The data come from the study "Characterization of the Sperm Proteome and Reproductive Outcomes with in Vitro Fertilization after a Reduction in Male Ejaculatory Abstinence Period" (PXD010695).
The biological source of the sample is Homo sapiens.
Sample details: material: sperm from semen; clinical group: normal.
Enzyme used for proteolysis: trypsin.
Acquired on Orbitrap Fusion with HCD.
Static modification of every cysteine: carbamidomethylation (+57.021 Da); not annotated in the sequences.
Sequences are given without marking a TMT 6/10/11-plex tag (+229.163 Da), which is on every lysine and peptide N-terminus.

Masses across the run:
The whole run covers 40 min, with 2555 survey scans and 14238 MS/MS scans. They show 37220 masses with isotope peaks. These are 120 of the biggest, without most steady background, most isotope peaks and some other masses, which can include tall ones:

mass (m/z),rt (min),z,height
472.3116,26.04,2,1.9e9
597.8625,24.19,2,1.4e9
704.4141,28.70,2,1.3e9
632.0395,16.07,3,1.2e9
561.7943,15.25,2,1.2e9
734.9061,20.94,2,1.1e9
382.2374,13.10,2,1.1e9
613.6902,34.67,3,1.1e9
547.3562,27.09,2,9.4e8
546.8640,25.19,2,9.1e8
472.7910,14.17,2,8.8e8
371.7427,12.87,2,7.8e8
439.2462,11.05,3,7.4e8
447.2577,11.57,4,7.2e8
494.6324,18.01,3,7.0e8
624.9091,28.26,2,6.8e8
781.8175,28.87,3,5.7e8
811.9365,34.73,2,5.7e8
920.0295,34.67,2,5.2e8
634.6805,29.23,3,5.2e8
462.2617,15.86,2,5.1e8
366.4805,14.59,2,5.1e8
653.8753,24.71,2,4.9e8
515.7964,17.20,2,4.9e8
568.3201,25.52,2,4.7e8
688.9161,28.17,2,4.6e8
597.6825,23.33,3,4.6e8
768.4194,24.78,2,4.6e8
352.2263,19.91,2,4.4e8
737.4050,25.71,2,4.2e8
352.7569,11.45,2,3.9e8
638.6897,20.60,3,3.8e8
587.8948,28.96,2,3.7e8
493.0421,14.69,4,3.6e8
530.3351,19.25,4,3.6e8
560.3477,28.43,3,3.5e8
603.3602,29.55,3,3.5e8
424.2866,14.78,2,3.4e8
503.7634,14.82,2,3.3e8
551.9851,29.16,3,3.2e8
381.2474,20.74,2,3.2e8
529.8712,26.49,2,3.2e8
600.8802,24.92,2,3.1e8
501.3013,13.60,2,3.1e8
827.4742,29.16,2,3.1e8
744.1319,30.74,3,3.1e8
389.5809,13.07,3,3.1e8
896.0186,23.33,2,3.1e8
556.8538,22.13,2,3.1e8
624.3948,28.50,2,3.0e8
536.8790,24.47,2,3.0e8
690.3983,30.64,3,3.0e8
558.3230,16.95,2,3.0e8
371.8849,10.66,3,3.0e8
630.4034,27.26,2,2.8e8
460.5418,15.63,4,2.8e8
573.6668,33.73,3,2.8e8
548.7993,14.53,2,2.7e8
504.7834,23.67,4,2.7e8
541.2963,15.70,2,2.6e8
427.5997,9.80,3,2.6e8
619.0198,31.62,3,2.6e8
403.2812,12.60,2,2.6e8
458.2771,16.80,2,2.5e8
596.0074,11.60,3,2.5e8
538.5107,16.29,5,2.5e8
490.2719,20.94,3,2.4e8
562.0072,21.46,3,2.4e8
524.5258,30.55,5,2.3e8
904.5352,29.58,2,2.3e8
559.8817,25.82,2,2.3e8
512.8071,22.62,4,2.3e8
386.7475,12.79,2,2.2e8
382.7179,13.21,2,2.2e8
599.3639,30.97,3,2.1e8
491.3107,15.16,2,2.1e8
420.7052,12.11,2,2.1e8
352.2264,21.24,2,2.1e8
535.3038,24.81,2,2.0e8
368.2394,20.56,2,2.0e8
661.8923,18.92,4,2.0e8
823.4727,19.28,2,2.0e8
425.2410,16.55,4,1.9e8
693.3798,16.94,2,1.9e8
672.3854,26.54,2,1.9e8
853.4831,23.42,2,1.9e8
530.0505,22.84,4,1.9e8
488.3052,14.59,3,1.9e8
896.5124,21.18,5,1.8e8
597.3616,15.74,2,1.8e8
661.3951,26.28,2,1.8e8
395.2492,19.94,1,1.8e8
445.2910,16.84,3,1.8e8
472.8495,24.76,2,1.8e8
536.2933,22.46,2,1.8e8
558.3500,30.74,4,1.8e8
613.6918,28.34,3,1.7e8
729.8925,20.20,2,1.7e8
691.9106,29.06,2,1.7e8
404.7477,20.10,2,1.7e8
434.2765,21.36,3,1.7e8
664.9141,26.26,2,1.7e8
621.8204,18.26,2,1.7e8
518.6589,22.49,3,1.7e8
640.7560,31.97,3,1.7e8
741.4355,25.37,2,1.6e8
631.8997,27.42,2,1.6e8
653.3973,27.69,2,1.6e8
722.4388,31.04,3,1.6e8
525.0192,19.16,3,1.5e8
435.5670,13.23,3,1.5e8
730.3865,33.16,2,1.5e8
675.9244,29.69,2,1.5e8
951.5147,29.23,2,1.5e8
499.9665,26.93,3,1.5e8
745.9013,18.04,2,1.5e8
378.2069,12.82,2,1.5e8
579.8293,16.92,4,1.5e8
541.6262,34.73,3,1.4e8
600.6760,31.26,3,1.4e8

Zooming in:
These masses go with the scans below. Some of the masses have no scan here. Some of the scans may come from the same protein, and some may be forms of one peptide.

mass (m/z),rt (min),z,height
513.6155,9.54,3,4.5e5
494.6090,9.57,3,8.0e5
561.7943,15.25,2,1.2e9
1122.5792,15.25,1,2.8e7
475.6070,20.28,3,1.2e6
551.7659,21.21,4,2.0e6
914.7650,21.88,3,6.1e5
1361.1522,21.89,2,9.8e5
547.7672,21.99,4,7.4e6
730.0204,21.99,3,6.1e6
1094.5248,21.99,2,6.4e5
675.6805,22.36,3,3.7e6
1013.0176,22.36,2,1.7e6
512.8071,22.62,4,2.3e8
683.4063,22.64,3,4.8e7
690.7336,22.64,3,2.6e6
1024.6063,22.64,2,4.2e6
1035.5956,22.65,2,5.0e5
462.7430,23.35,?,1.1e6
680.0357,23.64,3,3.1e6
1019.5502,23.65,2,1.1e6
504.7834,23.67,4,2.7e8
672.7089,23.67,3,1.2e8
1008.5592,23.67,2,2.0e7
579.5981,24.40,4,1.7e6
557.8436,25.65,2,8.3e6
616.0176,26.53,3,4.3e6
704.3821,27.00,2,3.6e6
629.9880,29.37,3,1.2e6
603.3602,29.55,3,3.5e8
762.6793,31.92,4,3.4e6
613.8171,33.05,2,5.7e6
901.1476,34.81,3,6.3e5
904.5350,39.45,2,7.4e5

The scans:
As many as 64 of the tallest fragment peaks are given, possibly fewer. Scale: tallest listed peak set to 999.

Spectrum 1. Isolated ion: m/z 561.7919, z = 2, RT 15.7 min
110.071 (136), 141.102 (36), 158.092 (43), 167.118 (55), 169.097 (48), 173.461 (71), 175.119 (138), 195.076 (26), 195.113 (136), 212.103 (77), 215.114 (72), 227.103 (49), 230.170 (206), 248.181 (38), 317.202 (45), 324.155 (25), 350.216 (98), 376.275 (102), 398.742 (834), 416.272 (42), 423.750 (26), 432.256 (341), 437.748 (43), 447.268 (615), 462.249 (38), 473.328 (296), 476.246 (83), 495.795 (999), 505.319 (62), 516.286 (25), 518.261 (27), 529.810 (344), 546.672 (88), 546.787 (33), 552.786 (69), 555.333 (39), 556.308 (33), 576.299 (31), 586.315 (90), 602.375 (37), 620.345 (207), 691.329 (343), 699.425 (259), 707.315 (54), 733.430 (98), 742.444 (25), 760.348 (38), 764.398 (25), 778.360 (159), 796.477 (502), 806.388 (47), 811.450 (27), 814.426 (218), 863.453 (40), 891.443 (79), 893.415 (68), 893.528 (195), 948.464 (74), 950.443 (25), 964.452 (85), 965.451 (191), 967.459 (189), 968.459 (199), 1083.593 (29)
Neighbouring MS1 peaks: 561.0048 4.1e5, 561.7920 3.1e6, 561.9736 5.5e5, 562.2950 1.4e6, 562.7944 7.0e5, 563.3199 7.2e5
Ion assignments: y1-NH3 at 158.09, y1 at 175.12, y2-NH3 at 215.11, intact tag at 230.17, b1 at 317.20, b2 at 416.27, y4 at 432.26, precursor-H2O++ at 552.79, b3 at 576.30, b4 at 691.33, y6 at 707.32, b5-H2O at 760.35, b5 at 778.36, y7 at 806.39, a6 at 863.45, b6 at 891.44, b7 at 948.46
Candidate: SVCDSLGR (prob. 99%)
Source protein: Acrosin-binding protein (ACRBP, Q8NEB7)

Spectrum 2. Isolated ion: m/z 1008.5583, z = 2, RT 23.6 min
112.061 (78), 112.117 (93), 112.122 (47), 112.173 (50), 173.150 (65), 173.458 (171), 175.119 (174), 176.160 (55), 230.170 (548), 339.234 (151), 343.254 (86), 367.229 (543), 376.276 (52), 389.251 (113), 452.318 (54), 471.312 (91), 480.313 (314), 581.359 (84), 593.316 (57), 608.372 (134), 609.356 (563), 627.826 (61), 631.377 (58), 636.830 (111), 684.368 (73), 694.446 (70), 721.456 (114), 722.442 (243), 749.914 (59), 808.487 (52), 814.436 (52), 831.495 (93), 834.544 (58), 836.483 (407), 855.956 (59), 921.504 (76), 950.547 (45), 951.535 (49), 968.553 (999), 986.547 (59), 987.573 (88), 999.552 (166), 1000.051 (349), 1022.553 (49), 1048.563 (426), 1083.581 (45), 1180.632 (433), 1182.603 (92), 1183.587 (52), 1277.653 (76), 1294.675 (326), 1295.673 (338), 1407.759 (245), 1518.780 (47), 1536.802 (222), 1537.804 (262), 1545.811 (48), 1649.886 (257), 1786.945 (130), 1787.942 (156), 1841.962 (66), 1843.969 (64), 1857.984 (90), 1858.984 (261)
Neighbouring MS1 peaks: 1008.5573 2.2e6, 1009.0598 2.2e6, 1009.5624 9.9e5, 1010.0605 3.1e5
Ion assignments: y1 at 175.12, intact tag at 230.17, a1 at 339.23, b1 at 367.23, y3 at 389.25, a2 at 452.32, b2 at 480.31, a3 at 581.36, b8++ at 593.32, b3 at 609.36, b9-H2O++ at 627.83, y5 at 631.38, b9++ at 636.83, b10-H2O++ at 684.37, a4 at 694.45, b4 at 722.44, b11++ at 749.91, a5 at 808.49, b12++ at 814.44, y7 at 831.50, b5 at 836.48, b13-H2O++ at 855.96, b14++ at 921.50, y8-H2O at 950.55, y8-NH3 at 951.54, y8 at 968.55, precursor-H2O++ at 999.55, precursor-NH3++ at 1000.05, b7 at 1048.56, y9 at 1083.58, y10 at 1180.63, y11-NH3 at 1277.65, y11 at 1294.68, y11 iso1 at 1295.67, y12 at 1407.76, y13-H2O at 1518.78, y13 at 1536.80, y13 iso1 at 1537.80, y14 at 1649.89
Candidate: HLEINPDHSIIETLR (prob. 99%)
Source protein: Heat shock protein HSP 90-alpha (HSP90AA1, P07900)

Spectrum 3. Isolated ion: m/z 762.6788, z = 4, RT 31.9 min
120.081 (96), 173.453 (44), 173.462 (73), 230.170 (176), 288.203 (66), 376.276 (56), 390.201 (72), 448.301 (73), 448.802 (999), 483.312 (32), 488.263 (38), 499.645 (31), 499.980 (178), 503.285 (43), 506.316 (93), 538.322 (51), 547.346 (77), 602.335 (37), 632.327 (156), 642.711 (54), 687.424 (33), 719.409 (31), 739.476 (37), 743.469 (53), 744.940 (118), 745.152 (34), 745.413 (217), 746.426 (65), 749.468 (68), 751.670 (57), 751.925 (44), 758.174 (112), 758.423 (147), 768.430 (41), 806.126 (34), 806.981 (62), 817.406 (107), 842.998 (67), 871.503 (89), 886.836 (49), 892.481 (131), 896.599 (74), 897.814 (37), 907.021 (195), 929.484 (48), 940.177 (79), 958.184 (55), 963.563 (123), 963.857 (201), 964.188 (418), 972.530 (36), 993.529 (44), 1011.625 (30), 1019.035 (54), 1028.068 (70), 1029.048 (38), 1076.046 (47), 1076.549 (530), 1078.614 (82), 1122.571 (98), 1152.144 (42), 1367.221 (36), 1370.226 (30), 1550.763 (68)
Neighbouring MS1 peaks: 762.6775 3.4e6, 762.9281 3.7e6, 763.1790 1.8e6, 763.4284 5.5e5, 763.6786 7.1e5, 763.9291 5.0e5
Ion assignments: imm F at 120.08, intact tag at 230.17, y1 at 376.28, b1 at 390.20, y3++ at 448.80, y6+++ at 499.98, b2 at 503.29, y4++ at 506.32, y7+++ at 538.32, int(EDK) at 602.34, b3 at 632.33, y10+++ at 642.71, y12+++ at 719.41, b4 at 745.41, y6++ at 749.47, precursor-H2O++++ at 758.17, precursor-NH3++++ at 758.42, y13+++ at 768.43, y14+++ at 806.13, y7++ at 806.98, y8++ at 871.50, y16+++ at 886.84, b5 at 892.48, y3 at 896.60, y9++ at 907.02, y10++ at 963.56, b6 at 993.53, y4 at 1011.63, b13++ at 1019.04, b14++ at 1076.55, y12++ at 1078.61, b7 at 1122.57, y13++ at 1152.14, b11 at 1550.76
Candidate: CLELFTELAEDKEN(+0.98)YKK (prob. 99%)
Source protein: Heat shock protein HSP 90-alpha (HSP90AA1, P07900)

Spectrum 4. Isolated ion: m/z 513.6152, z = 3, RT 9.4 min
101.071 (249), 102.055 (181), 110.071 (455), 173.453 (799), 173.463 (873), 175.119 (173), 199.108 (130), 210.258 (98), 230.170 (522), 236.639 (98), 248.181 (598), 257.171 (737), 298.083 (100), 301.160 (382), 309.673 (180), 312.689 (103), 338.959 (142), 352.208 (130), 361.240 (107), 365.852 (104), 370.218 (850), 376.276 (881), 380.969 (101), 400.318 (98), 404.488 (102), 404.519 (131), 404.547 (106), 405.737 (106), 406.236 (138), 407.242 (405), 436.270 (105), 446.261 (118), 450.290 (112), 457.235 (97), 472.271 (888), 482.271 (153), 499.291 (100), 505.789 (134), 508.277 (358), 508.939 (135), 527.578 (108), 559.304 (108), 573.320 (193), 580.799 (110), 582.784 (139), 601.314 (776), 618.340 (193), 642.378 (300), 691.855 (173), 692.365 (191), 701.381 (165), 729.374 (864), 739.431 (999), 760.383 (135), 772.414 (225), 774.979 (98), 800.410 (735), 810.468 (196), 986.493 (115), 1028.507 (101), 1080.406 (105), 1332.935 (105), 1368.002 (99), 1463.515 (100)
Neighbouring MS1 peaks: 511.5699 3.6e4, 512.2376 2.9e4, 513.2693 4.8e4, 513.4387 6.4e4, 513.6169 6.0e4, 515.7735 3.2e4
Ion assignments: imm Q at 101.07, imm E at 102.06, imm H at 110.07, intact tag at 230.17, y2++ at 257.17, y3-H2O++ at 312.69, y4++ at 370.22, y1 at 376.28, y5++ at 405.74, b3 at 472.27, a4 at 573.32, b4 at 601.31, y3 at 642.38, a5 at 701.38, b5 at 729.37, y4 at 739.43, a6 at 772.41, b6 at 800.41, y5 at 810.47
Candidate: GGQEQAPEHK (prob. 99%)
Source protein: Acrosin-binding protein (ACRBP, Q8NEB7)

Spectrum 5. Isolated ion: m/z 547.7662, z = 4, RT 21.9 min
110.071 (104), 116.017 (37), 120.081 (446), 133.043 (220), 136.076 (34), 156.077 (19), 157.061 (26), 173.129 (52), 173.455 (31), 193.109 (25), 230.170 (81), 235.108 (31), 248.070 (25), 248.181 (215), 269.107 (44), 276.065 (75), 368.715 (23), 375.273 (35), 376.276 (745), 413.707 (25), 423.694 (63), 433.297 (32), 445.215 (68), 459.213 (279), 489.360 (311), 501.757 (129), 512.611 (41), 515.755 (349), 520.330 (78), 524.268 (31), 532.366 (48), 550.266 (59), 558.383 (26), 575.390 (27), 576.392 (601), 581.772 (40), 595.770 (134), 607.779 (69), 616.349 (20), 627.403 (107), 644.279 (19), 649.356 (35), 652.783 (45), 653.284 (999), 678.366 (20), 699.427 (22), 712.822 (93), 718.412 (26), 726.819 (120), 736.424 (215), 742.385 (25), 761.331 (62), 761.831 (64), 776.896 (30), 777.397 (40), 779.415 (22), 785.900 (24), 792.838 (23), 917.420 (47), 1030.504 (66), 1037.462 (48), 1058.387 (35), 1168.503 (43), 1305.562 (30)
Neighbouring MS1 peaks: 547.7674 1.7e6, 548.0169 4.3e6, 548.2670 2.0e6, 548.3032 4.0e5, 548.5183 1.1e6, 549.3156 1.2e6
Ion assignments: imm H at 110.07, imm F at 120.08, imm C(cam) at 133.04, intact tag at 230.17, int(CS) at 248.07, int(CD) at 276.07, y4++ at 368.72, y1 at 376.28, b5++ at 423.69, b6++ at 459.21, y2 at 489.36, b7++ at 515.76, y3-H2O at 558.38, y3 at 576.39, b8++ at 595.77, b9-H2O++ at 644.28, b9++ at 653.28, y4-H2O at 718.41, b10++ at 726.82, y4 at 736.42, b6 at 917.42, b7 at 1030.50, b9 at 1305.56
Candidate: HMSTCALCDFCSLK (prob. 99%)
Source protein: Acrosin-binding protein (ACRBP, Q8NEB7)

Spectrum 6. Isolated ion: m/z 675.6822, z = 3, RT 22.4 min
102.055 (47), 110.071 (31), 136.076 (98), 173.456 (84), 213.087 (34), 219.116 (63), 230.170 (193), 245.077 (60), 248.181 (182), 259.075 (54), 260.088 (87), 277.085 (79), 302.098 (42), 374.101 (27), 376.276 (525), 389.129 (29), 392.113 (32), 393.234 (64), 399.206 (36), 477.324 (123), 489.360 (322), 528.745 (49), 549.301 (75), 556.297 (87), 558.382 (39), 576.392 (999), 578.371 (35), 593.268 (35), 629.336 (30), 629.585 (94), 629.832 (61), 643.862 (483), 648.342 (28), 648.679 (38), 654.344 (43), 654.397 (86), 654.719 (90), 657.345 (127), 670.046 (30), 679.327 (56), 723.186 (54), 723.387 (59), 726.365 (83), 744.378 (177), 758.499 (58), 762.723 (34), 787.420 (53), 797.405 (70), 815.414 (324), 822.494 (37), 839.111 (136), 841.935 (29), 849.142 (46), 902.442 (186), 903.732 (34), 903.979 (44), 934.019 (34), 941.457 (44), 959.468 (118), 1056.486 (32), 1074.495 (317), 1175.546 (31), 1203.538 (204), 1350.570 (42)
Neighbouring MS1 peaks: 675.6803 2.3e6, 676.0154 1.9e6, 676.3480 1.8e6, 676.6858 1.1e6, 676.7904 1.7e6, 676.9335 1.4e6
Ion assignments: imm E at 102.06, imm Y at 136.08, intact tag at 230.17, int(DE) at 245.08, int(EM(+15.99)-H2O) at 259.08, int(SGD) at 260.09, int(EM(+15.99)) at 277.09, int(GDE) at 302.10, int(DEM(+15.99)-H2O) at 374.10, y1 at 376.28, int(SGDE) at 389.13, int(DEM(+15.99)) at 392.11, b1 at 393.23, y2 at 489.36, b2 at 556.30, y3-H2O at 558.38, y3 at 576.39, precursor-CH4SO+++ at 654.34, b3 at 657.35, b4-H2O at 726.37, b4 at 744.38, y5-CH4SO at 758.50, a5 at 787.42, b5-H2O at 797.41, b5 at 815.41, y5 at 822.49, b6 at 902.44, b7-H2O at 941.46, b7 at 959.47, b8-H2O at 1056.49, b8 at 1074.50, a9 at 1175.55, b9 at 1203.54, b10 at 1350.57
Candidate: YYTSASGDEM(+15.99)VSLK (prob. 99%)
Source protein: Heat shock protein HSP 90-alpha (HSP90AA1, P07900)

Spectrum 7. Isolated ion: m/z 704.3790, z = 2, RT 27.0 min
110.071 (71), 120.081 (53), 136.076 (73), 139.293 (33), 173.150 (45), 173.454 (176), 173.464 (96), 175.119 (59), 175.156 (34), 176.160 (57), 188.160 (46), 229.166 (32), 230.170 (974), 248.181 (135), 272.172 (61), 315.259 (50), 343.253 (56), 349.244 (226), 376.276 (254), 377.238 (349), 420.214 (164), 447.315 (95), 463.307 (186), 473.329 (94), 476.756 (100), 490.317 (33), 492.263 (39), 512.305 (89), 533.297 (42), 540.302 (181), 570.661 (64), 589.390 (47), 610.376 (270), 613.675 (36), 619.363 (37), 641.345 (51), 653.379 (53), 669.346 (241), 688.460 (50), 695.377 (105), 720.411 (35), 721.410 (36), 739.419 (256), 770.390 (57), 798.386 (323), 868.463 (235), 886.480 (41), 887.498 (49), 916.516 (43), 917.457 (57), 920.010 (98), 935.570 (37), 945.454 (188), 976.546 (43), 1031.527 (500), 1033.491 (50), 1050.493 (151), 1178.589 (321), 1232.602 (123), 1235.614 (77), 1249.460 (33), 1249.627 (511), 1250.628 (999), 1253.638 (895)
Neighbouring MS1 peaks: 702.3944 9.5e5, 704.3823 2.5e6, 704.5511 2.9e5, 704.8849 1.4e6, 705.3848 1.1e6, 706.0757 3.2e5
Ion assignments: imm F at 120.08, imm Y at 136.08, intact tag at 230.17, a1 at 349.24, y1 at 376.28, b1 at 377.24, y2 at 463.31, a2 at 512.31, b2 at 540.30, y3 at 610.38, a3 at 641.35, b3 at 669.35, precursor-H2O++ at 695.38, y4-H2O at 721.41, y4 at 739.42, a4 at 770.39, b4 at 798.39, y5 at 868.46, a5 at 917.46, b5 at 945.45, y6 at 1031.53
Candidate: FYEQ(+0.98)FSK (prob. 99%)
Source protein: Heat shock protein HSP 90-alpha (HSP90AA1, P07900)

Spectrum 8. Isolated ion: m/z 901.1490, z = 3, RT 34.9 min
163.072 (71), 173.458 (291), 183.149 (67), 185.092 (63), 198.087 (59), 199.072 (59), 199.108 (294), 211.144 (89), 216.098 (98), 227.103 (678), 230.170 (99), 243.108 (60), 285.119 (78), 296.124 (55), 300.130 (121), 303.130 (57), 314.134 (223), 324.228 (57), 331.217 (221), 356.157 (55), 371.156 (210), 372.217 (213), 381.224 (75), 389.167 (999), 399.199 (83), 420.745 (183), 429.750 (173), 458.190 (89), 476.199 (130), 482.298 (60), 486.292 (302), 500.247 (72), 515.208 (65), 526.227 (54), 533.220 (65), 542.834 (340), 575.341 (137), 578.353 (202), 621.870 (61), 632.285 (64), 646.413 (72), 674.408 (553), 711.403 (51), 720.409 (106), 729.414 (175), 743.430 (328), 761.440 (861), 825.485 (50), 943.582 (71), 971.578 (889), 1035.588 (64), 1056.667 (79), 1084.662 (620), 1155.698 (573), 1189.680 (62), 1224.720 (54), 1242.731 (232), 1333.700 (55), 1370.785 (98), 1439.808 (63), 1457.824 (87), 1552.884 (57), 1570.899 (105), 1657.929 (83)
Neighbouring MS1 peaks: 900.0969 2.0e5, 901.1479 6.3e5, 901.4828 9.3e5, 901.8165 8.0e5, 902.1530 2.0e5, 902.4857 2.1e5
Ion assignments: y2 at 163.07, int(PL-CO) at 183.15, int(SP) at 185.09, int(SQ-H2O) at 198.09, int(PE-CO) at 199.11, int(PL) at 211.14, int(SQ) at 216.10, int(PE) at 227.10, intact tag at 230.17, int(NQ) at 243.11, int(SQS-H2O) at 285.12, int(SPE-H2O) at 296.12, int(GNQ) at 300.13, int(SQS) at 303.13, int(SPE) at 314.13, int(PLL) at 324.23, b1 at 331.22, y4-H2O at 371.16, y4 at 389.17, int(GNQV) at 399.20, y5-H2O at 458.19, y5 at 476.20, int(PLLAS) at 482.30, y6-H2O at 515.21, y6 at 533.22, b3 at 575.34, y7 at 632.29, a4 at 646.41, b4 at 674.41, b5-H2O at 743.43, b5 at 761.44, a7 at 943.58, b7 at 971.58, a8 at 1056.67, b8 at 1084.66, b9 at 1155.70, b10-H2O at 1224.72, b10 at 1242.73, b11 at 1370.79, b12-H2O at 1439.81, b12 at 1457.82, b13-H2O at 1552.88, b13 at 1570.90, b14 at 1657.93
Candidate: TPFVSPLLASQSLSIGNQVGSPESG (prob. 99%)
Source protein: Acrosin-binding protein (ACRBP, Q8NEB7)

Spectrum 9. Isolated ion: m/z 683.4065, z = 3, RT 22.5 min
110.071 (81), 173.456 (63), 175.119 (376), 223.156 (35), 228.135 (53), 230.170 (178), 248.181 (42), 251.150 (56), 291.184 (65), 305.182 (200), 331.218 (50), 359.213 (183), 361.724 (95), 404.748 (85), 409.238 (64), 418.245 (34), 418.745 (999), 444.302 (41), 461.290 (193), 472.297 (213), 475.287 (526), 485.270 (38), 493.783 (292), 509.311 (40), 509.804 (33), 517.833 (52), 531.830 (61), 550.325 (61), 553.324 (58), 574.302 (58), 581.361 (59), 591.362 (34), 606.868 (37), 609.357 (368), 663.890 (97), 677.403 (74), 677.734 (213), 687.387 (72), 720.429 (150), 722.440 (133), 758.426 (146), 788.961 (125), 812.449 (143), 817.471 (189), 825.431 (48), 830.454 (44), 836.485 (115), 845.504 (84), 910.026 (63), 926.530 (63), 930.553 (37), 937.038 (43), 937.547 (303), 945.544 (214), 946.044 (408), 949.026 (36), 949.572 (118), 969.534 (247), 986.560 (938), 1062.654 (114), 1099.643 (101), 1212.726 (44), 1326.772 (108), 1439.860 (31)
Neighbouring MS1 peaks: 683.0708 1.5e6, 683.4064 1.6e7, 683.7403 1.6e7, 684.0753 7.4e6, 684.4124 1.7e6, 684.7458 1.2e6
Ion assignments: imm H at 110.07, y1 at 175.12, int(LH-CO) at 223.16, int(IN) at 228.14, intact tag at 230.17, int(LH) at 251.15, b3++ at 305.18, a1 at 331.22, b1 at 359.21, b4++ at 361.72, b5++ at 418.75, a2 at 444.30, b2 at 472.30, b6++ at 475.29, y6-NH3++ at 485.27, y6++ at 493.78, b7++ at 531.83, y7++ at 550.33, a3 at 581.36, y8++ at 606.87, b3 at 609.36, y9++ at 663.89, precursor-H2O+++ at 677.40, precursor-NH3+++ at 677.73, y10++ at 720.43, b4 at 722.44, y11++ at 788.96, int(PNKQD) at 812.45, b5 at 836.49, y12++ at 845.50, b12++ at 937.55, b6 at 949.57, y6-NH3 at 969.53, y6 at 986.56, b7 at 1062.65, y7 at 1099.64, y8 at 1212.73, y9 at 1326.77, y10 at 1439.86
Candidate: ELHINLIPNKQDR (prob. 99%)
Source protein: Heat shock protein HSP 90-alpha (HSP90AA1, P07900)
Probably co-isolated: AASDIAMTELPPTHPIR (3+), giving b4 at 574.30, b5 at 687.39, b6 at 758.43, y7 at 817.47, y8 at 930.55

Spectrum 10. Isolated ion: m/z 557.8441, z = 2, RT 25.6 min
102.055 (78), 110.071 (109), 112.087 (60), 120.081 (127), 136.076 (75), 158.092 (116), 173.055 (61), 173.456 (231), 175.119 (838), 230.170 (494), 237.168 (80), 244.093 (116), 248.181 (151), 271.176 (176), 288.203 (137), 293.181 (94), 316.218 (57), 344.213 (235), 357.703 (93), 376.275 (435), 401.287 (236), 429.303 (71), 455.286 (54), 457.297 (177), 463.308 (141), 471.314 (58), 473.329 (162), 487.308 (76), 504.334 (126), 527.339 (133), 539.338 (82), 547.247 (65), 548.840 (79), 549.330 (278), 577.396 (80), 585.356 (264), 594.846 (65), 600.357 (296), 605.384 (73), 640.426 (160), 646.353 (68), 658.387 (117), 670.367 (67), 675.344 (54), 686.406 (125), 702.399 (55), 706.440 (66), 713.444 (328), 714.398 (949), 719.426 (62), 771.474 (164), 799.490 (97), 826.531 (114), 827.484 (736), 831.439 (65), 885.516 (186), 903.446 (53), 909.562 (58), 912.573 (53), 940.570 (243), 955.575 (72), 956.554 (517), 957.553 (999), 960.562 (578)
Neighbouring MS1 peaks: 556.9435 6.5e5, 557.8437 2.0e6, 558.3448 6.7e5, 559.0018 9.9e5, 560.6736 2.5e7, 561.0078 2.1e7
Ion assignments: imm E at 102.06, imm R-NH3 at 112.09, y1-NH3 at 158.09, y1 at 175.12, intact tag at 230.17, y2-NH3 at 271.18, y2 at 288.20, a1 at 316.22, b1 at 344.21, y3 at 401.29, a2 at 429.30, b2 at 457.30, precursor-H2O++ at 548.84, precursor-NH3++ at 549.33, b3 at 585.36, y5 at 658.39, a4 at 686.41, b4 at 714.40, y6 at 771.47, a5 at 799.49, b5 at 827.48, a6 at 912.57, b6 at 940.57
Candidate: NIQELIR (prob. 85%); alternatively NIQELLR (prob. 10%)
Source protein: Acrosin-binding protein (ACRBP, Q8NEB7) (or a close relative)

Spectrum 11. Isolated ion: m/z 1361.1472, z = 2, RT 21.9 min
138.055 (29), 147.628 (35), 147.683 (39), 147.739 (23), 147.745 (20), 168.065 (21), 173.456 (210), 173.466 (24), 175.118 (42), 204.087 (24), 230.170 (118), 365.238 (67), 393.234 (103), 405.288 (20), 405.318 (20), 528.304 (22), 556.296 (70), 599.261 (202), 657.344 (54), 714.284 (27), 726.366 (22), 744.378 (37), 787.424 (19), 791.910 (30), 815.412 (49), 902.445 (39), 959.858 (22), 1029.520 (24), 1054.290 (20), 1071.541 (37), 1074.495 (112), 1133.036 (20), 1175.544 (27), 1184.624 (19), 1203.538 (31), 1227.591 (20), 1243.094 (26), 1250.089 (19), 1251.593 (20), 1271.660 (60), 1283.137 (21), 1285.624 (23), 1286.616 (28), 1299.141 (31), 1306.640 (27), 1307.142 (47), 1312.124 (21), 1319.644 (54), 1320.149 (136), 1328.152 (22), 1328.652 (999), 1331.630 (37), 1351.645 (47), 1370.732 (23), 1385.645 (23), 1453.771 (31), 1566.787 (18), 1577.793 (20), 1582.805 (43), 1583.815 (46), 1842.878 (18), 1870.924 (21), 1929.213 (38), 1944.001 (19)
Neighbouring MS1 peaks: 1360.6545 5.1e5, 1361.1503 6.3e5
Ion assignments: y1 at 175.12, intact tag at 230.17, a1 at 365.24, b1 at 393.23, a2 at 528.30, b2 at 556.30, y4 at 599.26, b3 at 657.34, y5 at 714.28, b4-H2O at 726.37, b4 at 744.38, a5 at 787.42, b5 at 815.41, b6 at 902.45, y6 at 1071.54, b8 at 1074.50, a9 at 1175.54, y7 at 1184.62, b9 at 1203.54, y8 at 1271.66, precursor-CH4SO++ at 1328.65, precursor-H2O++ at 1351.65, y9 at 1370.73, b11-CH4SO at 1385.65, y10-CH4SO at 1453.77, y11-CH4SO at 1582.81, y11-CH4SO iso1 at 1583.82
Candidate: YYTSASGDEM(+15.99)VSLKDYCTR isolated at M+1 (prob. 99%)
Source protein: Heat shock protein HSP 90-alpha (HSP90AA1, P07900)

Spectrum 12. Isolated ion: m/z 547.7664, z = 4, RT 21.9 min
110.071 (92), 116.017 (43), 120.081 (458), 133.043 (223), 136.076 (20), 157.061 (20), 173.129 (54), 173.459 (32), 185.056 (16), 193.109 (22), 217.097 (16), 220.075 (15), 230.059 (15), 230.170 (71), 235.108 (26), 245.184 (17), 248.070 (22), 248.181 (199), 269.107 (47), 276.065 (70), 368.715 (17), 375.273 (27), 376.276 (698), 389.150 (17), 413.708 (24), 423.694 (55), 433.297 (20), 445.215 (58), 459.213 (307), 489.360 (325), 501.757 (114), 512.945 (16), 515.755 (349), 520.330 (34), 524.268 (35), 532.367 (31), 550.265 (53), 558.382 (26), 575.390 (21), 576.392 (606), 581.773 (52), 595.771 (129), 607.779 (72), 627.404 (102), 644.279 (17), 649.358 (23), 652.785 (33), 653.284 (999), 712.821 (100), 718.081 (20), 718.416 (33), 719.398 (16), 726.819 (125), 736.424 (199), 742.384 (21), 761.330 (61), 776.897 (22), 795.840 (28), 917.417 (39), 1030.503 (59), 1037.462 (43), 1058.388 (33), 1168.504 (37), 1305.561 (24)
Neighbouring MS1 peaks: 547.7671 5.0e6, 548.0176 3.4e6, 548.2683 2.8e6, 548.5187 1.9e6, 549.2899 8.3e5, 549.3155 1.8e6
The same precursor as scan 5 and at about the same time. Shared peaks include scan 5's b9, b9++, b10++, y1, y2, y3, y4 and y4++.
Ion assignments: imm H at 110.07, imm F at 120.08, imm C(cam) at 133.04, int(CS-CO) at 220.08, int(CS-H2O) at 230.06, intact tag at 230.17, y2++ at 245.18, int(CS) at 248.07, int(CD) at 276.07, y4++ at 368.72, y1 at 376.28, int(LCD) at 389.15, b5++ at 423.69, b6++ at 459.21, y2 at 489.36, b7++ at 515.76, y3-H2O at 558.38, y3 at 576.39, b8++ at 595.77, b9-H2O++ at 644.28, b9++ at 653.28, y4-H2O at 718.42, y4-NH3 at 719.40, b10++ at 726.82, y4 at 736.42, b6 at 917.42, b7 at 1030.50, b9 at 1305.56
Candidate: HMSTCALCDFCSLK (prob. 99%)
Source protein: Acrosin-binding protein (ACRBP, Q8NEB7)

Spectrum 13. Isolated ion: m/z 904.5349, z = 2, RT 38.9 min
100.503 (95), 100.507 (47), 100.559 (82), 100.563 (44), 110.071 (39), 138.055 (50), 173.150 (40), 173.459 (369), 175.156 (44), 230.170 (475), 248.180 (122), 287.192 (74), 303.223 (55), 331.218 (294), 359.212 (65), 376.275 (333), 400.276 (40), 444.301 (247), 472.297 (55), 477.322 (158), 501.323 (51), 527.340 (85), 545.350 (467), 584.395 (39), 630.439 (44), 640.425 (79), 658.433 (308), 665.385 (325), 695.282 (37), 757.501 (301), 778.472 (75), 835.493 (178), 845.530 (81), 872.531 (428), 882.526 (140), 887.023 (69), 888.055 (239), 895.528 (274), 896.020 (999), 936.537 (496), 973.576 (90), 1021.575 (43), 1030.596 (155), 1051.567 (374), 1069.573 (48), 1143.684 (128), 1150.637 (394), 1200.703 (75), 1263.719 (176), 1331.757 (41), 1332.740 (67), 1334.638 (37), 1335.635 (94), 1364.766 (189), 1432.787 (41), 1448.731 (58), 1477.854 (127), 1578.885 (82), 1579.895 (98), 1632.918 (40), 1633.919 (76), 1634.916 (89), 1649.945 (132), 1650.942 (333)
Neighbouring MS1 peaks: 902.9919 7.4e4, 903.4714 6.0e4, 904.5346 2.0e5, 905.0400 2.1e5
Ion assignments: intact tag at 230.17, a1 at 303.22, b1 at 331.22, y1 at 376.28, b2 at 444.30, y2 at 477.32, b3-H2O at 527.34, b3 at 545.35, a4 at 630.44, b4-H2O at 640.43, b4 at 658.43, y4 at 665.39, b5 at 757.50, y5 at 778.47, y6 at 835.49, b6 at 872.53, precursor-H2O++ at 895.53, precursor-NH3++ at 896.02, y7 at 936.54, b7 at 973.58, b8 at 1030.60, y8 at 1051.57, b9 at 1143.68, y9 at 1150.64, b10 at 1200.70, y10 at 1263.72, b11 at 1331.76, y11 at 1364.77, b12 at 1432.79, y12 at 1477.85
Candidate: TLTIVDTGIGMTK (prob. 50%); alternatively TLTLVDTGIGMTK (prob. 50%)
Source protein: Heat shock protein HSP 90-alpha (HSP90AA1, P07900) (or a close relative)

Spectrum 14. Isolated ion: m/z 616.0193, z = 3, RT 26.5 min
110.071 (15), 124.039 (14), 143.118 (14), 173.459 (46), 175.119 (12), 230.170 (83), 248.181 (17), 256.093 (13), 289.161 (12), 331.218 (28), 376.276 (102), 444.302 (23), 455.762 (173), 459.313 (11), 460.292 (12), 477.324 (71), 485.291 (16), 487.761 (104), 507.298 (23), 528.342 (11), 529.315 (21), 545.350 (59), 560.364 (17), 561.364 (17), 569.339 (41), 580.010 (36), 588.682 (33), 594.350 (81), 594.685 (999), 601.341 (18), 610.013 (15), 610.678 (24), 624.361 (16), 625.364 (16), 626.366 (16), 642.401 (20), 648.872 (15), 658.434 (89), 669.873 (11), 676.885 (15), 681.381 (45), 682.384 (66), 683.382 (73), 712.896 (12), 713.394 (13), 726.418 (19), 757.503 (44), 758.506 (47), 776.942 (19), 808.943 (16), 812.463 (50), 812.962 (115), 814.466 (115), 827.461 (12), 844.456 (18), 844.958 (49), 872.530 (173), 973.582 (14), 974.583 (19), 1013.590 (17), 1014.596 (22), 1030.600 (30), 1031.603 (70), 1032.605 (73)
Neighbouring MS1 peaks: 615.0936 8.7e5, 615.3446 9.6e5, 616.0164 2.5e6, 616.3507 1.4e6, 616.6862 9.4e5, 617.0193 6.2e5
Ion assignments: no assignments
Candidate: unassigned

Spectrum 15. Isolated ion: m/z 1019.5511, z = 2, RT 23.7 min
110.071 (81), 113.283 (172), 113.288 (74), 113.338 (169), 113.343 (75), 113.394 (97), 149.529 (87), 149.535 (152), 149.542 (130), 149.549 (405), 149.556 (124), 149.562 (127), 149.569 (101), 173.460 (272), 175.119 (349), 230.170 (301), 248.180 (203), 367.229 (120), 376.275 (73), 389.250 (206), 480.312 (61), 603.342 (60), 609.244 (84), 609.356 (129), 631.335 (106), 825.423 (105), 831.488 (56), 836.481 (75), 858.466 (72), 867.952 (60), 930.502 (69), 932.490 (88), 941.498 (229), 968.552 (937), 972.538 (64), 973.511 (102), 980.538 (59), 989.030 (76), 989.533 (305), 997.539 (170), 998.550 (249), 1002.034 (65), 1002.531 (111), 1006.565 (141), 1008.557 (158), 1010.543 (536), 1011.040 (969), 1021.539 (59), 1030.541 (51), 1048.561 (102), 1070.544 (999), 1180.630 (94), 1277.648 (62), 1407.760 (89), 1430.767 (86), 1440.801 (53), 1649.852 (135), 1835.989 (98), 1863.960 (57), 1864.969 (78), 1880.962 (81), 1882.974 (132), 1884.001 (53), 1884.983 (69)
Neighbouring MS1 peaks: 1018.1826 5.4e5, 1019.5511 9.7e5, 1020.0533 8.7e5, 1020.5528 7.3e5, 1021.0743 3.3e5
Compared with scan 2, the neutral mass is about 21.99 Da heavier. Shared peaks include that scan's b1, b2, y1, y3, y7, y8, y10 and y12. Moved by the same mass, divided by the ion's charge: scan 2's b3 to 631.34, b5 to 858.47, b7 to 1070.54, b12++ to 825.42, b14++ to 932.49.
Ion assignments: imm H at 110.07, y1 at 175.12, intact tag at 230.17, b1 at 367.23, y3 at 389.25, b2 at 480.31, a3 at 603.34, b3 at 631.34, b12++ at 825.42, y7 at 831.49, b5 at 858.47, b14++ at 932.49, y8 at 968.55, precursor-H2O++ at 1010.54, precursor-NH3++ at 1011.04, b7 at 1070.54, y10 at 1180.63, y11-NH3 at 1277.65, y12 at 1407.76, b12 at 1649.85, a14 at 1835.99, b14 at 1863.96, b14 iso1 at 1864.97
Candidate: HLEINPDHSIIETLR + a sodium ion in place of a proton (+21.982 Da) (site open) (prob. 90%)
Source protein: Heat shock protein HSP 90-alpha (HSP90AA1, P07900)

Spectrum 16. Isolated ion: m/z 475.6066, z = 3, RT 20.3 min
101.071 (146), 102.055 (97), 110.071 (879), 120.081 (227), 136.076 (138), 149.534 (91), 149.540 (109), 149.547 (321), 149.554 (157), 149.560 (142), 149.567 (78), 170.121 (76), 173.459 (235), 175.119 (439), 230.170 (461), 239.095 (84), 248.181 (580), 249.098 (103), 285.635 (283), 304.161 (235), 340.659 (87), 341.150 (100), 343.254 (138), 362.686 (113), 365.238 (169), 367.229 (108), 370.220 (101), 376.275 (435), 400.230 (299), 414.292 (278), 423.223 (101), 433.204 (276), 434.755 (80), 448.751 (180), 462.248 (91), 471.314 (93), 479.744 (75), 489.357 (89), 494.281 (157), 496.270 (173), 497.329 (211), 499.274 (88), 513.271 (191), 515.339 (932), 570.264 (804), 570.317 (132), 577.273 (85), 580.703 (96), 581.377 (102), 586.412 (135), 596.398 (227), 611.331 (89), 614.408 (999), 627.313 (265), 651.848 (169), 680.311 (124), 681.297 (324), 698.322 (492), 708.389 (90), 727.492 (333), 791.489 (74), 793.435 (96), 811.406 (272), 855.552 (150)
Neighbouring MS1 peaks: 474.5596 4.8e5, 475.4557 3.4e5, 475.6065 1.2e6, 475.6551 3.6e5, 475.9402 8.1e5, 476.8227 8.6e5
Ion assignments: imm Q at 101.07, imm E at 102.06, imm H at 110.07, y1 at 175.12, intact tag at 230.17, y4++ at 285.64, y2 at 304.16, y5-H2O++ at 340.66, y5-NH3++ at 341.15, b1 at 343.25, b2 at 414.29, y3 at 433.20, b3-H2O at 497.33, b3 at 515.34, y4 at 570.26, a4 at 586.41, b4-H2O at 596.40, b4 at 614.41, y5-H2O at 680.31, y5-NH3 at 681.30, y5 at 698.32, b5 at 727.49, y6 at 811.41, b6 at 855.55
Candidate: IATVLQHEER (prob. 99%)
Source protein: GATOR1 complex protein NPRL3 (NPRL3, Q12980)

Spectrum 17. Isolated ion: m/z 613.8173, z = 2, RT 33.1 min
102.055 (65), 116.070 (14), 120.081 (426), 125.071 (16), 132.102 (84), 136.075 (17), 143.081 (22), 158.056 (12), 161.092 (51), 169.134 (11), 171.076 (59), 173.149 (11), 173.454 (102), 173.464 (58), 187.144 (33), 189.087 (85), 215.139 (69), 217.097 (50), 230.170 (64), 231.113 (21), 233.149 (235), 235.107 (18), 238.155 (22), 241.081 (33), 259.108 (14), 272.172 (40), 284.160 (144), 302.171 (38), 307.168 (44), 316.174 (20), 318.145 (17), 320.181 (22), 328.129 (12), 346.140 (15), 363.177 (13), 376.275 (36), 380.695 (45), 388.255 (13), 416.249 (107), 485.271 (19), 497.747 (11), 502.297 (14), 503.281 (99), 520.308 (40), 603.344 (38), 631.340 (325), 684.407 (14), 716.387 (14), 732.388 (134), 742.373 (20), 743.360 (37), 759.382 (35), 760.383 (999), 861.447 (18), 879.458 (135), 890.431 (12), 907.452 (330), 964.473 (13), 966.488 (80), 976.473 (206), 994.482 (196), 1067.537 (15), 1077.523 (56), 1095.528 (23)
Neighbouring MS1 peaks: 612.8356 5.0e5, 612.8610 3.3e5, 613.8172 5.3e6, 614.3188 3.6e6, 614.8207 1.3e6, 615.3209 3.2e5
Ion assignments: imm E at 102.06, imm F at 120.08, y1 at 132.10, int(ST-CO) at 161.09, int(ST-H2O) at 171.08, int(ST) at 189.09, y2-H2O at 215.14, int(FS-H2O) at 217.10, intact tag at 230.17, y2 at 233.15, int(FS) at 235.11, y3-H2O at 302.17, y3 at 320.18, a1 at 388.26, b1 at 416.25, b2-H2O at 485.27, b2 at 503.28, a3 at 603.34, b3 at 631.34, a4 at 732.39, b4-H2O at 742.37, b4-NH3 at 743.36, b4 at 760.38, a5 at 879.46, b5-NH3 at 890.43, b5 at 907.45, a6 at 966.49, b6-H2O at 976.47, b6 at 994.48, a7 at 1067.54, b7-H2O at 1077.52, b7 at 1095.53
Candidate: WSQEFSTL (prob. 99%)
Source protein: Acrosin-binding protein (ACRBP, Q8NEB7)

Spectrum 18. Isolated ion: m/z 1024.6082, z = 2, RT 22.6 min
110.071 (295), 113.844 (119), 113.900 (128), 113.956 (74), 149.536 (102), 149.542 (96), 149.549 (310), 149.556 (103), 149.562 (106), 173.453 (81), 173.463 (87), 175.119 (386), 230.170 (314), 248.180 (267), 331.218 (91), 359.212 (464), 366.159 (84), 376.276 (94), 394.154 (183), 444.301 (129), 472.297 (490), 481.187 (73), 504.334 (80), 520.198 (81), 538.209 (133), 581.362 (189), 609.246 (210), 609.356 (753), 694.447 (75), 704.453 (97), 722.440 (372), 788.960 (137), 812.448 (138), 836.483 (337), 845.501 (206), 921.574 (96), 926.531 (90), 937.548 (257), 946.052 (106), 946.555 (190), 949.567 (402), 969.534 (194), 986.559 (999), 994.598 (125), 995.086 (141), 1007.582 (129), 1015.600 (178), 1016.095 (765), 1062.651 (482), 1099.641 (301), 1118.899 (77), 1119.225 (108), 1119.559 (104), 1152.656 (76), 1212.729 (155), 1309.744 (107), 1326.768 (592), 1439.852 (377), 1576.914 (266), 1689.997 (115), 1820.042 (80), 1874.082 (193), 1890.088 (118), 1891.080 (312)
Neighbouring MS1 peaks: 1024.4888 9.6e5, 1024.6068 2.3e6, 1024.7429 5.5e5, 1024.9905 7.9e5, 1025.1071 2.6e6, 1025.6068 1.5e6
Same neutral mass as scan 9, in a different charge state and at about the same time. Shared peaks include that scan's y1, y6, y7, y8, y9, y10, y11++ and y12++.
Ion assignments: imm H at 110.07, y1 at 175.12, intact tag at 230.17, a1 at 331.22, b1 at 359.21, a2 at 444.30, b2 at 472.30, a3 at 581.36, b3 at 609.36, a4 at 694.45, b4 at 722.44, y11++ at 788.96, int(PNKQD) at 812.45, b5 at 836.48, y12++ at 845.50, a6 at 921.57, b12++ at 937.55, b6 at 949.57, y6-NH3 at 969.53, y6 at 986.56, precursor-H2O++ at 1015.60, precursor-NH3++ at 1016.10, b7 at 1062.65, y7 at 1099.64, y8 at 1212.73, y9-NH3 at 1309.74, y9 at 1326.77, y10 at 1439.85, y11 at 1576.91, y12 at 1690.00, b12 at 1874.08
Candidate: ELHINLIPNKQDR (prob. 99%)
Source protein: Heat shock protein HSP 90-alpha (HSP90AA1, P07900)

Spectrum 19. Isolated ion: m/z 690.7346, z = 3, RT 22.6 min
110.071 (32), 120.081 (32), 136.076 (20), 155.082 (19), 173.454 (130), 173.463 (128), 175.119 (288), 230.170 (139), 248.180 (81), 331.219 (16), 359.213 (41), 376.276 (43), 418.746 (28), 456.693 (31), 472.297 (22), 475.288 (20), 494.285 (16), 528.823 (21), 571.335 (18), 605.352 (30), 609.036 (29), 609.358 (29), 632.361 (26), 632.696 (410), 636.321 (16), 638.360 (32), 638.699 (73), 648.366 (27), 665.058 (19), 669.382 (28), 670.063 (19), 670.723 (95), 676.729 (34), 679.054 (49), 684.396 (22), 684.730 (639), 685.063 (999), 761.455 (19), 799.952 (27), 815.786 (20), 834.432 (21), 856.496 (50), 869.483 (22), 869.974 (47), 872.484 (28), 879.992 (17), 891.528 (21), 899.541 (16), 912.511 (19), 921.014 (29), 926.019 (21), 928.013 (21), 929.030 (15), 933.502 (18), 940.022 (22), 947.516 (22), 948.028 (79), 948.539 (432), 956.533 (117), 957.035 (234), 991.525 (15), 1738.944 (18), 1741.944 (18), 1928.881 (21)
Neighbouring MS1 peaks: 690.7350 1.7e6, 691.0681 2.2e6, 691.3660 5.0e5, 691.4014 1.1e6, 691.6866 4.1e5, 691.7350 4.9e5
Relative to scan 18, this peptide measures about 21.98 Da heavier. The peaks in common include scan 18's b1, b2, b3 and y1. Shifted by that mass, divided by the ion's charge: that scan's b12++ to 948.54, y11++ to 799.95, y12++ to 856.50.
Ion assignments: imm H at 110.07, y1 at 175.12, intact tag at 230.17, a1 at 331.22, b1 at 359.21, b5++ at 418.75, b2 at 472.30, b6++ at 475.29, y12+++ at 571.34, b3 at 609.36, precursor-H2O+++ at 684.73, precursor-NH3+++ at 685.06, y11++ at 799.95, int(PNKQD(+21.98)) at 834.43, y12++ at 856.50, b12-NH3++ at 940.02, b12++ at 948.54, y6-NH3 at 991.53
Candidate: ELHINLIPNKQDR + a sodium ion in place of a proton (+21.982 Da) (site open) (prob. 90%)
Source protein: Heat shock protein HSP 90-alpha (HSP90AA1, P07900)

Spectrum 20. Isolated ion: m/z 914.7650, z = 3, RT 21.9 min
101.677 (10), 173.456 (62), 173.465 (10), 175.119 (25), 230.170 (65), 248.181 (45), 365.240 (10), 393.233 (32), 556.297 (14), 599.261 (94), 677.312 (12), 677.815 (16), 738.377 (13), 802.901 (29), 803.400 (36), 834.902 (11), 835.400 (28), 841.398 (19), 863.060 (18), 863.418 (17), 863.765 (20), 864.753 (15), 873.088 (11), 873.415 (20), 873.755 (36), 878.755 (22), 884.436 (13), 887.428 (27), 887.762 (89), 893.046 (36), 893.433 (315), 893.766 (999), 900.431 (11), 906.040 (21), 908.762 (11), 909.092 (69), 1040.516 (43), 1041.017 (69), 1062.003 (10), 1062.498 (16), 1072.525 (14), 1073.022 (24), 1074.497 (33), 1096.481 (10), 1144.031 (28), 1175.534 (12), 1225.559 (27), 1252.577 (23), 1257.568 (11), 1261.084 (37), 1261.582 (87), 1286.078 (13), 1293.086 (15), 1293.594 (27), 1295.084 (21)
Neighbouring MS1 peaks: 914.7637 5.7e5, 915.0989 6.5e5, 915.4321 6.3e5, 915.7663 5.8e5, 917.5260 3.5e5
Ion assignments: y1 at 175.12, intact tag at 230.17, a1 at 365.24, b1 at 393.23, b2 at 556.30, y4 at 599.26, y11-CH4SO++ at 802.90, y11-CH4SO++ iso1 at 803.40, y11++ at 834.90, b6-H2O at 884.44, precursor-CH4SO+++ at 893.43, precursor-H2O+++ at 908.76, precursor-NH3+++ at 909.09, b15++ at 1072.53, b15++ iso1 at 1073.02, b8 at 1074.50, y18++ at 1175.53, b17-NH3++ at 1225.56
Candidate: YYTSASGDEM(+15.99)VSLKDYCTR with a sodium ion in place of a proton (+21.982 Da) (unlocalised) (prob. 40%)
Source protein: Heat shock protein HSP 90-alpha (HSP90AA1, P07900), if the peptide is right

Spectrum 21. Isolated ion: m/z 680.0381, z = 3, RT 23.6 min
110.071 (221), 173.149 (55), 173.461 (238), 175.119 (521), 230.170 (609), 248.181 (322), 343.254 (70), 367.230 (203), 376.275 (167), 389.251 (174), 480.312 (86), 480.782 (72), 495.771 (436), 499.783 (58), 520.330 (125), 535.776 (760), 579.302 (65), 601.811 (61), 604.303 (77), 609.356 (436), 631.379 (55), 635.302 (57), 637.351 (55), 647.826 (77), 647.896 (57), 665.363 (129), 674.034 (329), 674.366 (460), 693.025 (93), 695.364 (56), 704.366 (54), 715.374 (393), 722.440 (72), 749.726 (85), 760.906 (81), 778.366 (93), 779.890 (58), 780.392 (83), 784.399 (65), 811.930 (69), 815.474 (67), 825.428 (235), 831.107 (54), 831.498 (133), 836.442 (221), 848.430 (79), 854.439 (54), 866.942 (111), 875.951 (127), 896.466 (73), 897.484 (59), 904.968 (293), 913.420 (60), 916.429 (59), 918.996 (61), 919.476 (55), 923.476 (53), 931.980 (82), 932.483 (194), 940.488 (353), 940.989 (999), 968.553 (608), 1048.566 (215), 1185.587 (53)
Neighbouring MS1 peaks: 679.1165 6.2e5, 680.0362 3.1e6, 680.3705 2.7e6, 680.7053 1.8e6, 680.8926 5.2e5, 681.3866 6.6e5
Same neutral mass as scan 15, at another charge and at about the same time. A modification may sit on another residue here, which would move the fragments between the two sites. The peaks in common include scan 15's b1, b2, b12++, y1, y3, y7 and y8.
Ion assignments: imm H at 110.07, y1 at 175.12, intact tag at 230.17, b1 at 367.23, y3 at 389.25, b2 at 480.31, b7++ at 535.78, y10++ at 601.81, b8++ at 604.30, b3 at 609.36, y5 at 631.38, b9++ at 647.83, precursor-H2O+++ at 674.03, precursor-NH3+++ at 674.37, b10-H2O++ at 695.36, b10++ at 704.37, y12++ at 715.37, b4 at 722.44, b11++ at 760.91, y13++ at 779.89, y13++ iso1 at 780.39, b12++ at 825.43, y7 at 831.50, y14++ at 836.44, b13-H2O++ at 866.94, b13++ at 875.95, y8 at 968.55, y10-NH3 at 1185.59
Candidate: HLEINPDHSIIETLR and a sodium ion in place of a proton (+21.982 Da), position not fixed by the fragments (prob. 90%)
Source protein: Heat shock protein HSP 90-alpha (HSP90AA1, P07900)

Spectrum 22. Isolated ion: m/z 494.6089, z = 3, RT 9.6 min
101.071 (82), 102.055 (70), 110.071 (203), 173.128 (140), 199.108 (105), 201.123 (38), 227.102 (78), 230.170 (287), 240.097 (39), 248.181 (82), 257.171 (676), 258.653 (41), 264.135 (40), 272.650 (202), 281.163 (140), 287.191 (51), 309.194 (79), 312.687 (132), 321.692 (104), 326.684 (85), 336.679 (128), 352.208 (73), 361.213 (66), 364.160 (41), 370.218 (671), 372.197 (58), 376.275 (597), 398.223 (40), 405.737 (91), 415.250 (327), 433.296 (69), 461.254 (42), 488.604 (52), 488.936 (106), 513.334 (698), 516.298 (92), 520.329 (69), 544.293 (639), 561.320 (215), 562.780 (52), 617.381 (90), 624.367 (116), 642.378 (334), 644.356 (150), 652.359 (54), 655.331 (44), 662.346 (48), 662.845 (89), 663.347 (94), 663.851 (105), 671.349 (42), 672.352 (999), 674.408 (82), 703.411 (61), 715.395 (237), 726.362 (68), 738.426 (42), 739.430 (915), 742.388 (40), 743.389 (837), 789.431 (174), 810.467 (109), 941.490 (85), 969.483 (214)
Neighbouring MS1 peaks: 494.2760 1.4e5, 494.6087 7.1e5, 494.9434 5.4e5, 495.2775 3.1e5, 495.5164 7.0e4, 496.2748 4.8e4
Relative to scan 4, the neutral mass is about 57.02 Da lighter. Recurring here: scan 4's y1, y2++, y3, y4, y4++, y5 and y5++. Moved by the same mass: scan 4's b3 to 415.25 (b2 here), b4 to 544.29 (b3 here), b5 to 672.35 (b4 here), b6 to 743.39 (b5 here).
Ion assignments: imm Q at 101.07, imm E at 102.06, imm H at 110.07, int(PE-CO) at 199.11, int(PE) at 227.10, intact tag at 230.17, y2++ at 257.17, b1 at 287.19, y3-H2O++ at 312.69, y3++ at 321.69, y4-H2O++ at 361.21, int(PEH) at 364.16, y4++ at 370.22, y1 at 376.28, b2-NH3 at 398.22, y5++ at 405.74, b2 at 415.25, y6-NH3++ at 461.25, precursor-H2O+++ at 488.60, precursor-NH3+++ at 488.94, y2 at 513.33, a3 at 516.30, b3 at 544.29, y3-H2O at 624.37, y3 at 642.38, a4 at 644.36, b4-NH3 at 655.33, b4 at 672.35, a5 at 715.40, b5-NH3 at 726.36, y4 at 739.43, b5 at 743.39, y5 at 810.47, a7 at 941.49, b7 at 969.48
Candidate: GQEQAPEHK (prob. 99%)
Source protein: Acrosin-binding protein (ACRBP, Q8NEB7)

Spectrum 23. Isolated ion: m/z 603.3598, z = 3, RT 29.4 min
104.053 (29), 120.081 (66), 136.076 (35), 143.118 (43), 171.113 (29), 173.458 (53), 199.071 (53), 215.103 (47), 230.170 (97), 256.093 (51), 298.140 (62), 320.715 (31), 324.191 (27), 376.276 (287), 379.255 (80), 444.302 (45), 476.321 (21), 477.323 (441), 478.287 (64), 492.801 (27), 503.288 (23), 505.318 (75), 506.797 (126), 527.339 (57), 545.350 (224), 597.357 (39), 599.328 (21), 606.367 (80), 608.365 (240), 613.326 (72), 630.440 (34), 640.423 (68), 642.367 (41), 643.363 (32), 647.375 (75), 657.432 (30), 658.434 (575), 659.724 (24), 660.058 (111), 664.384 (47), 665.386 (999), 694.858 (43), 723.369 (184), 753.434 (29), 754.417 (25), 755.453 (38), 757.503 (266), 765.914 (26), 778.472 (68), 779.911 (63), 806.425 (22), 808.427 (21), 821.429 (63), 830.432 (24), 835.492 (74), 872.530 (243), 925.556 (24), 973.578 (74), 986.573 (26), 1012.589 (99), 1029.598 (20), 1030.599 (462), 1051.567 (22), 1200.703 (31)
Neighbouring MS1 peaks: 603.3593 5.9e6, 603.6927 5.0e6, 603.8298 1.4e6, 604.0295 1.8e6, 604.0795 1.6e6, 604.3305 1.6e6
Ion assignments: imm M at 104.05, int(GI-CO) at 143.12, int(GI) at 171.11, int(VD) at 215.10, intact tag at 230.17, y4-H2O++ at 324.19, y1 at 376.28, b2 at 444.30, y2 at 477.32, b3-H2O at 527.34, b3 at 545.35, precursor-H2O+++ at 597.36, y3 at 608.37, a4 at 630.44, b4-H2O at 640.42, y4-H2O at 647.38, b4 at 658.43, y4 at 665.39, b5 at 757.50, y5 at 778.47, y6 at 835.49, b6 at 872.53, b7 at 973.58, b8-H2O at 1012.59, b8 at 1030.60, y8 at 1051.57, b10 at 1200.70
Candidate: TLTIVDTGIGMTK (prob. 50%); alternatively TLTLVDTGIGMTK (prob. 50%)
Source protein: Heat shock protein HSP 90-alpha (HSP90AA1, P07900) (or a close relative)

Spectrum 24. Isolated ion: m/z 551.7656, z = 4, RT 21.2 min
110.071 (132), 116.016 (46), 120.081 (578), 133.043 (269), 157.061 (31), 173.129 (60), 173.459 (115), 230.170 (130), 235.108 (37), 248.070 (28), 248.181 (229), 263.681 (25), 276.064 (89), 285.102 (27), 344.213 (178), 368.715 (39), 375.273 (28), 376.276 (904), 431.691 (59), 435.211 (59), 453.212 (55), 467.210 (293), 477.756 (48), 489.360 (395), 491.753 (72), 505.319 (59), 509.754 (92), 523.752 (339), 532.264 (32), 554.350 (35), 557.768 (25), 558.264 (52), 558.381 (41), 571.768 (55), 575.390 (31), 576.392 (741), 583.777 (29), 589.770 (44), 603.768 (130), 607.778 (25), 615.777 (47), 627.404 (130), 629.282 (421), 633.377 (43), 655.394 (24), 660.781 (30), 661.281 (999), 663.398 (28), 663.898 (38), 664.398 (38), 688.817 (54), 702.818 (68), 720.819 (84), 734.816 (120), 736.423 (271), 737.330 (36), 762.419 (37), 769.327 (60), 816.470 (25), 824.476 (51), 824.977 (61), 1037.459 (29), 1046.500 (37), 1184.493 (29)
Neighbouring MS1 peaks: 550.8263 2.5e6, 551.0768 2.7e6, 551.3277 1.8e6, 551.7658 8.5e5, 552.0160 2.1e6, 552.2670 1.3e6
Relative to scan 12, the neutral mass is about 16.00 Da heavier. Shared peaks include scan 12's y1, y2, y3, y4 and y4++. Moved by the same mass, divided by the ion's charge: scan 12's b5++ to 431.69, b6++ to 467.21, b7 to 1046.50, b7++ to 523.75, b8++ to 603.77.
Ion assignments: imm H at 110.07, imm F at 120.08, imm C(cam) at 133.04, intact tag at 230.17, int(CS) at 248.07, int(CD) at 276.06, y4++ at 368.72, y1 at 376.28, b5++ at 431.69, b6++ at 467.21, y2 at 489.36, b7++ at 523.75, y3-H2O at 558.38, y3 at 576.39, b8++ at 603.77, b9++ at 661.28, b10++ at 734.82, y4 at 736.42, b7 at 1046.50
Candidate: HM(+15.99)STCALCDFCSLK (prob. 99%)
Source protein: Acrosin-binding protein (ACRBP, Q8NEB7)

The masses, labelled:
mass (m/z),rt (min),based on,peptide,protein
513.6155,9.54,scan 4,GGQEQAPEHK,ACRBP
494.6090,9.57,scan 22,GQEQAPEHK,ACRBP
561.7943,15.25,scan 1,SVCDSLGR,ACRBP
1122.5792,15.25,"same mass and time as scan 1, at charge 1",SVCDSLGR,ACRBP
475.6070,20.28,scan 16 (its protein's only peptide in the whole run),IATVLQHEER,NPRL3 (rests on one peptide)
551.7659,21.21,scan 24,HM(+15.99)STCALCDFCSLK,ACRBP
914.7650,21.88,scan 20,YYTSASGDEM(+15.99)VSLKDYCTR with a sodium ion in place of a proton (+21.982 Da) (unlocalised) (only a guess),"HSP90AA1, if the peptide is right"
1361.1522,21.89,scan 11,YYTSASGDEM(+15.99)VSLKDYCTR isolated at M+1,HSP90AA1
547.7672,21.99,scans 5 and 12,HMSTCALCDFCSLK,ACRBP
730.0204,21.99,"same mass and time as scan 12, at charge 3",HMSTCALCDFCSLK,ACRBP
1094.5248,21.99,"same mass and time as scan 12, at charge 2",HMSTCALCDFCSLK,ACRBP
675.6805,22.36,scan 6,YYTSASGDEM(+15.99)VSLK,HSP90AA1
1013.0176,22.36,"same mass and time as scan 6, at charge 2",YYTSASGDEM(+15.99)VSLK,HSP90AA1
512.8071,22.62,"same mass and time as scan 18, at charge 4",ELHINLIPNKQDR,HSP90AA1
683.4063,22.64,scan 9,ELHINLIPNKQDR,HSP90AA1
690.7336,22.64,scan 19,"ELHINLIPNKQDR and a sodium ion in place of a proton (+21.982 Da), position not fixed by the fragments",HSP90AA1
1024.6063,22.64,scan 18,ELHINLIPNKQDR,HSP90AA1
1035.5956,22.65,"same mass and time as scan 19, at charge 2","ELHINLIPNKQDR plus a sodium ion in place of a proton (+21.982 Da), site not determined",HSP90AA1
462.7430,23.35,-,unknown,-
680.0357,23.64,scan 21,"HLEINPDHSIIETLR and a sodium ion in place of a proton (+21.982 Da), position not fixed by the fragments",HSP90AA1
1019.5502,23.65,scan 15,HLEINPDHSIIETLR + a sodium ion in place of a proton (+21.982 Da) (site open),HSP90AA1
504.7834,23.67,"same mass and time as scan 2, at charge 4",HLEINPDHSIIETLR,HSP90AA1
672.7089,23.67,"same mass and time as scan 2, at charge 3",HLEINPDHSIIETLR,HSP90AA1
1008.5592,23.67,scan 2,HLEINPDHSIIETLR,HSP90AA1
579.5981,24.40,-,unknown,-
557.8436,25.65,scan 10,NIQELIR,ACRBP (or a close relative)
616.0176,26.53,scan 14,unknown,-
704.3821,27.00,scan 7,FYEQ(+0.98)FSK,HSP90AA1
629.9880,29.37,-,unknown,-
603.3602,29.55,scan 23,TLTIVDTGIGMTK (I or L uncertain),HSP90AA1 (or a close relative)
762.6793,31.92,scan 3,CLELFTELAEDKEN(+0.98)YKK,HSP90AA1
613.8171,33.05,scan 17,WSQEFSTL,ACRBP
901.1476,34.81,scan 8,TPFVSPLLASQSLSIGNQVGSPESG,ACRBP
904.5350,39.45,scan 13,TLTIVDTGIGMTK (I or L uncertain),HSP90AA1 (or a close relative)

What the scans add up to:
- Scans 1, 4, 5, 8, 10, 12, 17, 22 and 24: 7 peptides of Acrosin-binding protein (ACRBP, Q8NEB7). These scans cover residues 187-196, 284-290, 359-366, 368-381, 402-426 and 530-537 of its 543 residues. 1 of the peptides could also come from a close relative.
- Scans 2, 3, 6, 7, 9, 11, 13, 15, 18, 19, 21 and 23: 7 peptides of Heat shock protein HSP 90-alpha (HSP90AA1, P07900). These scans cover residues 75-100, 420-443, 465-483 and 633-647 of its 732 residues. 1 of the peptides could also come from a close relative. Scan 20 may belong here too.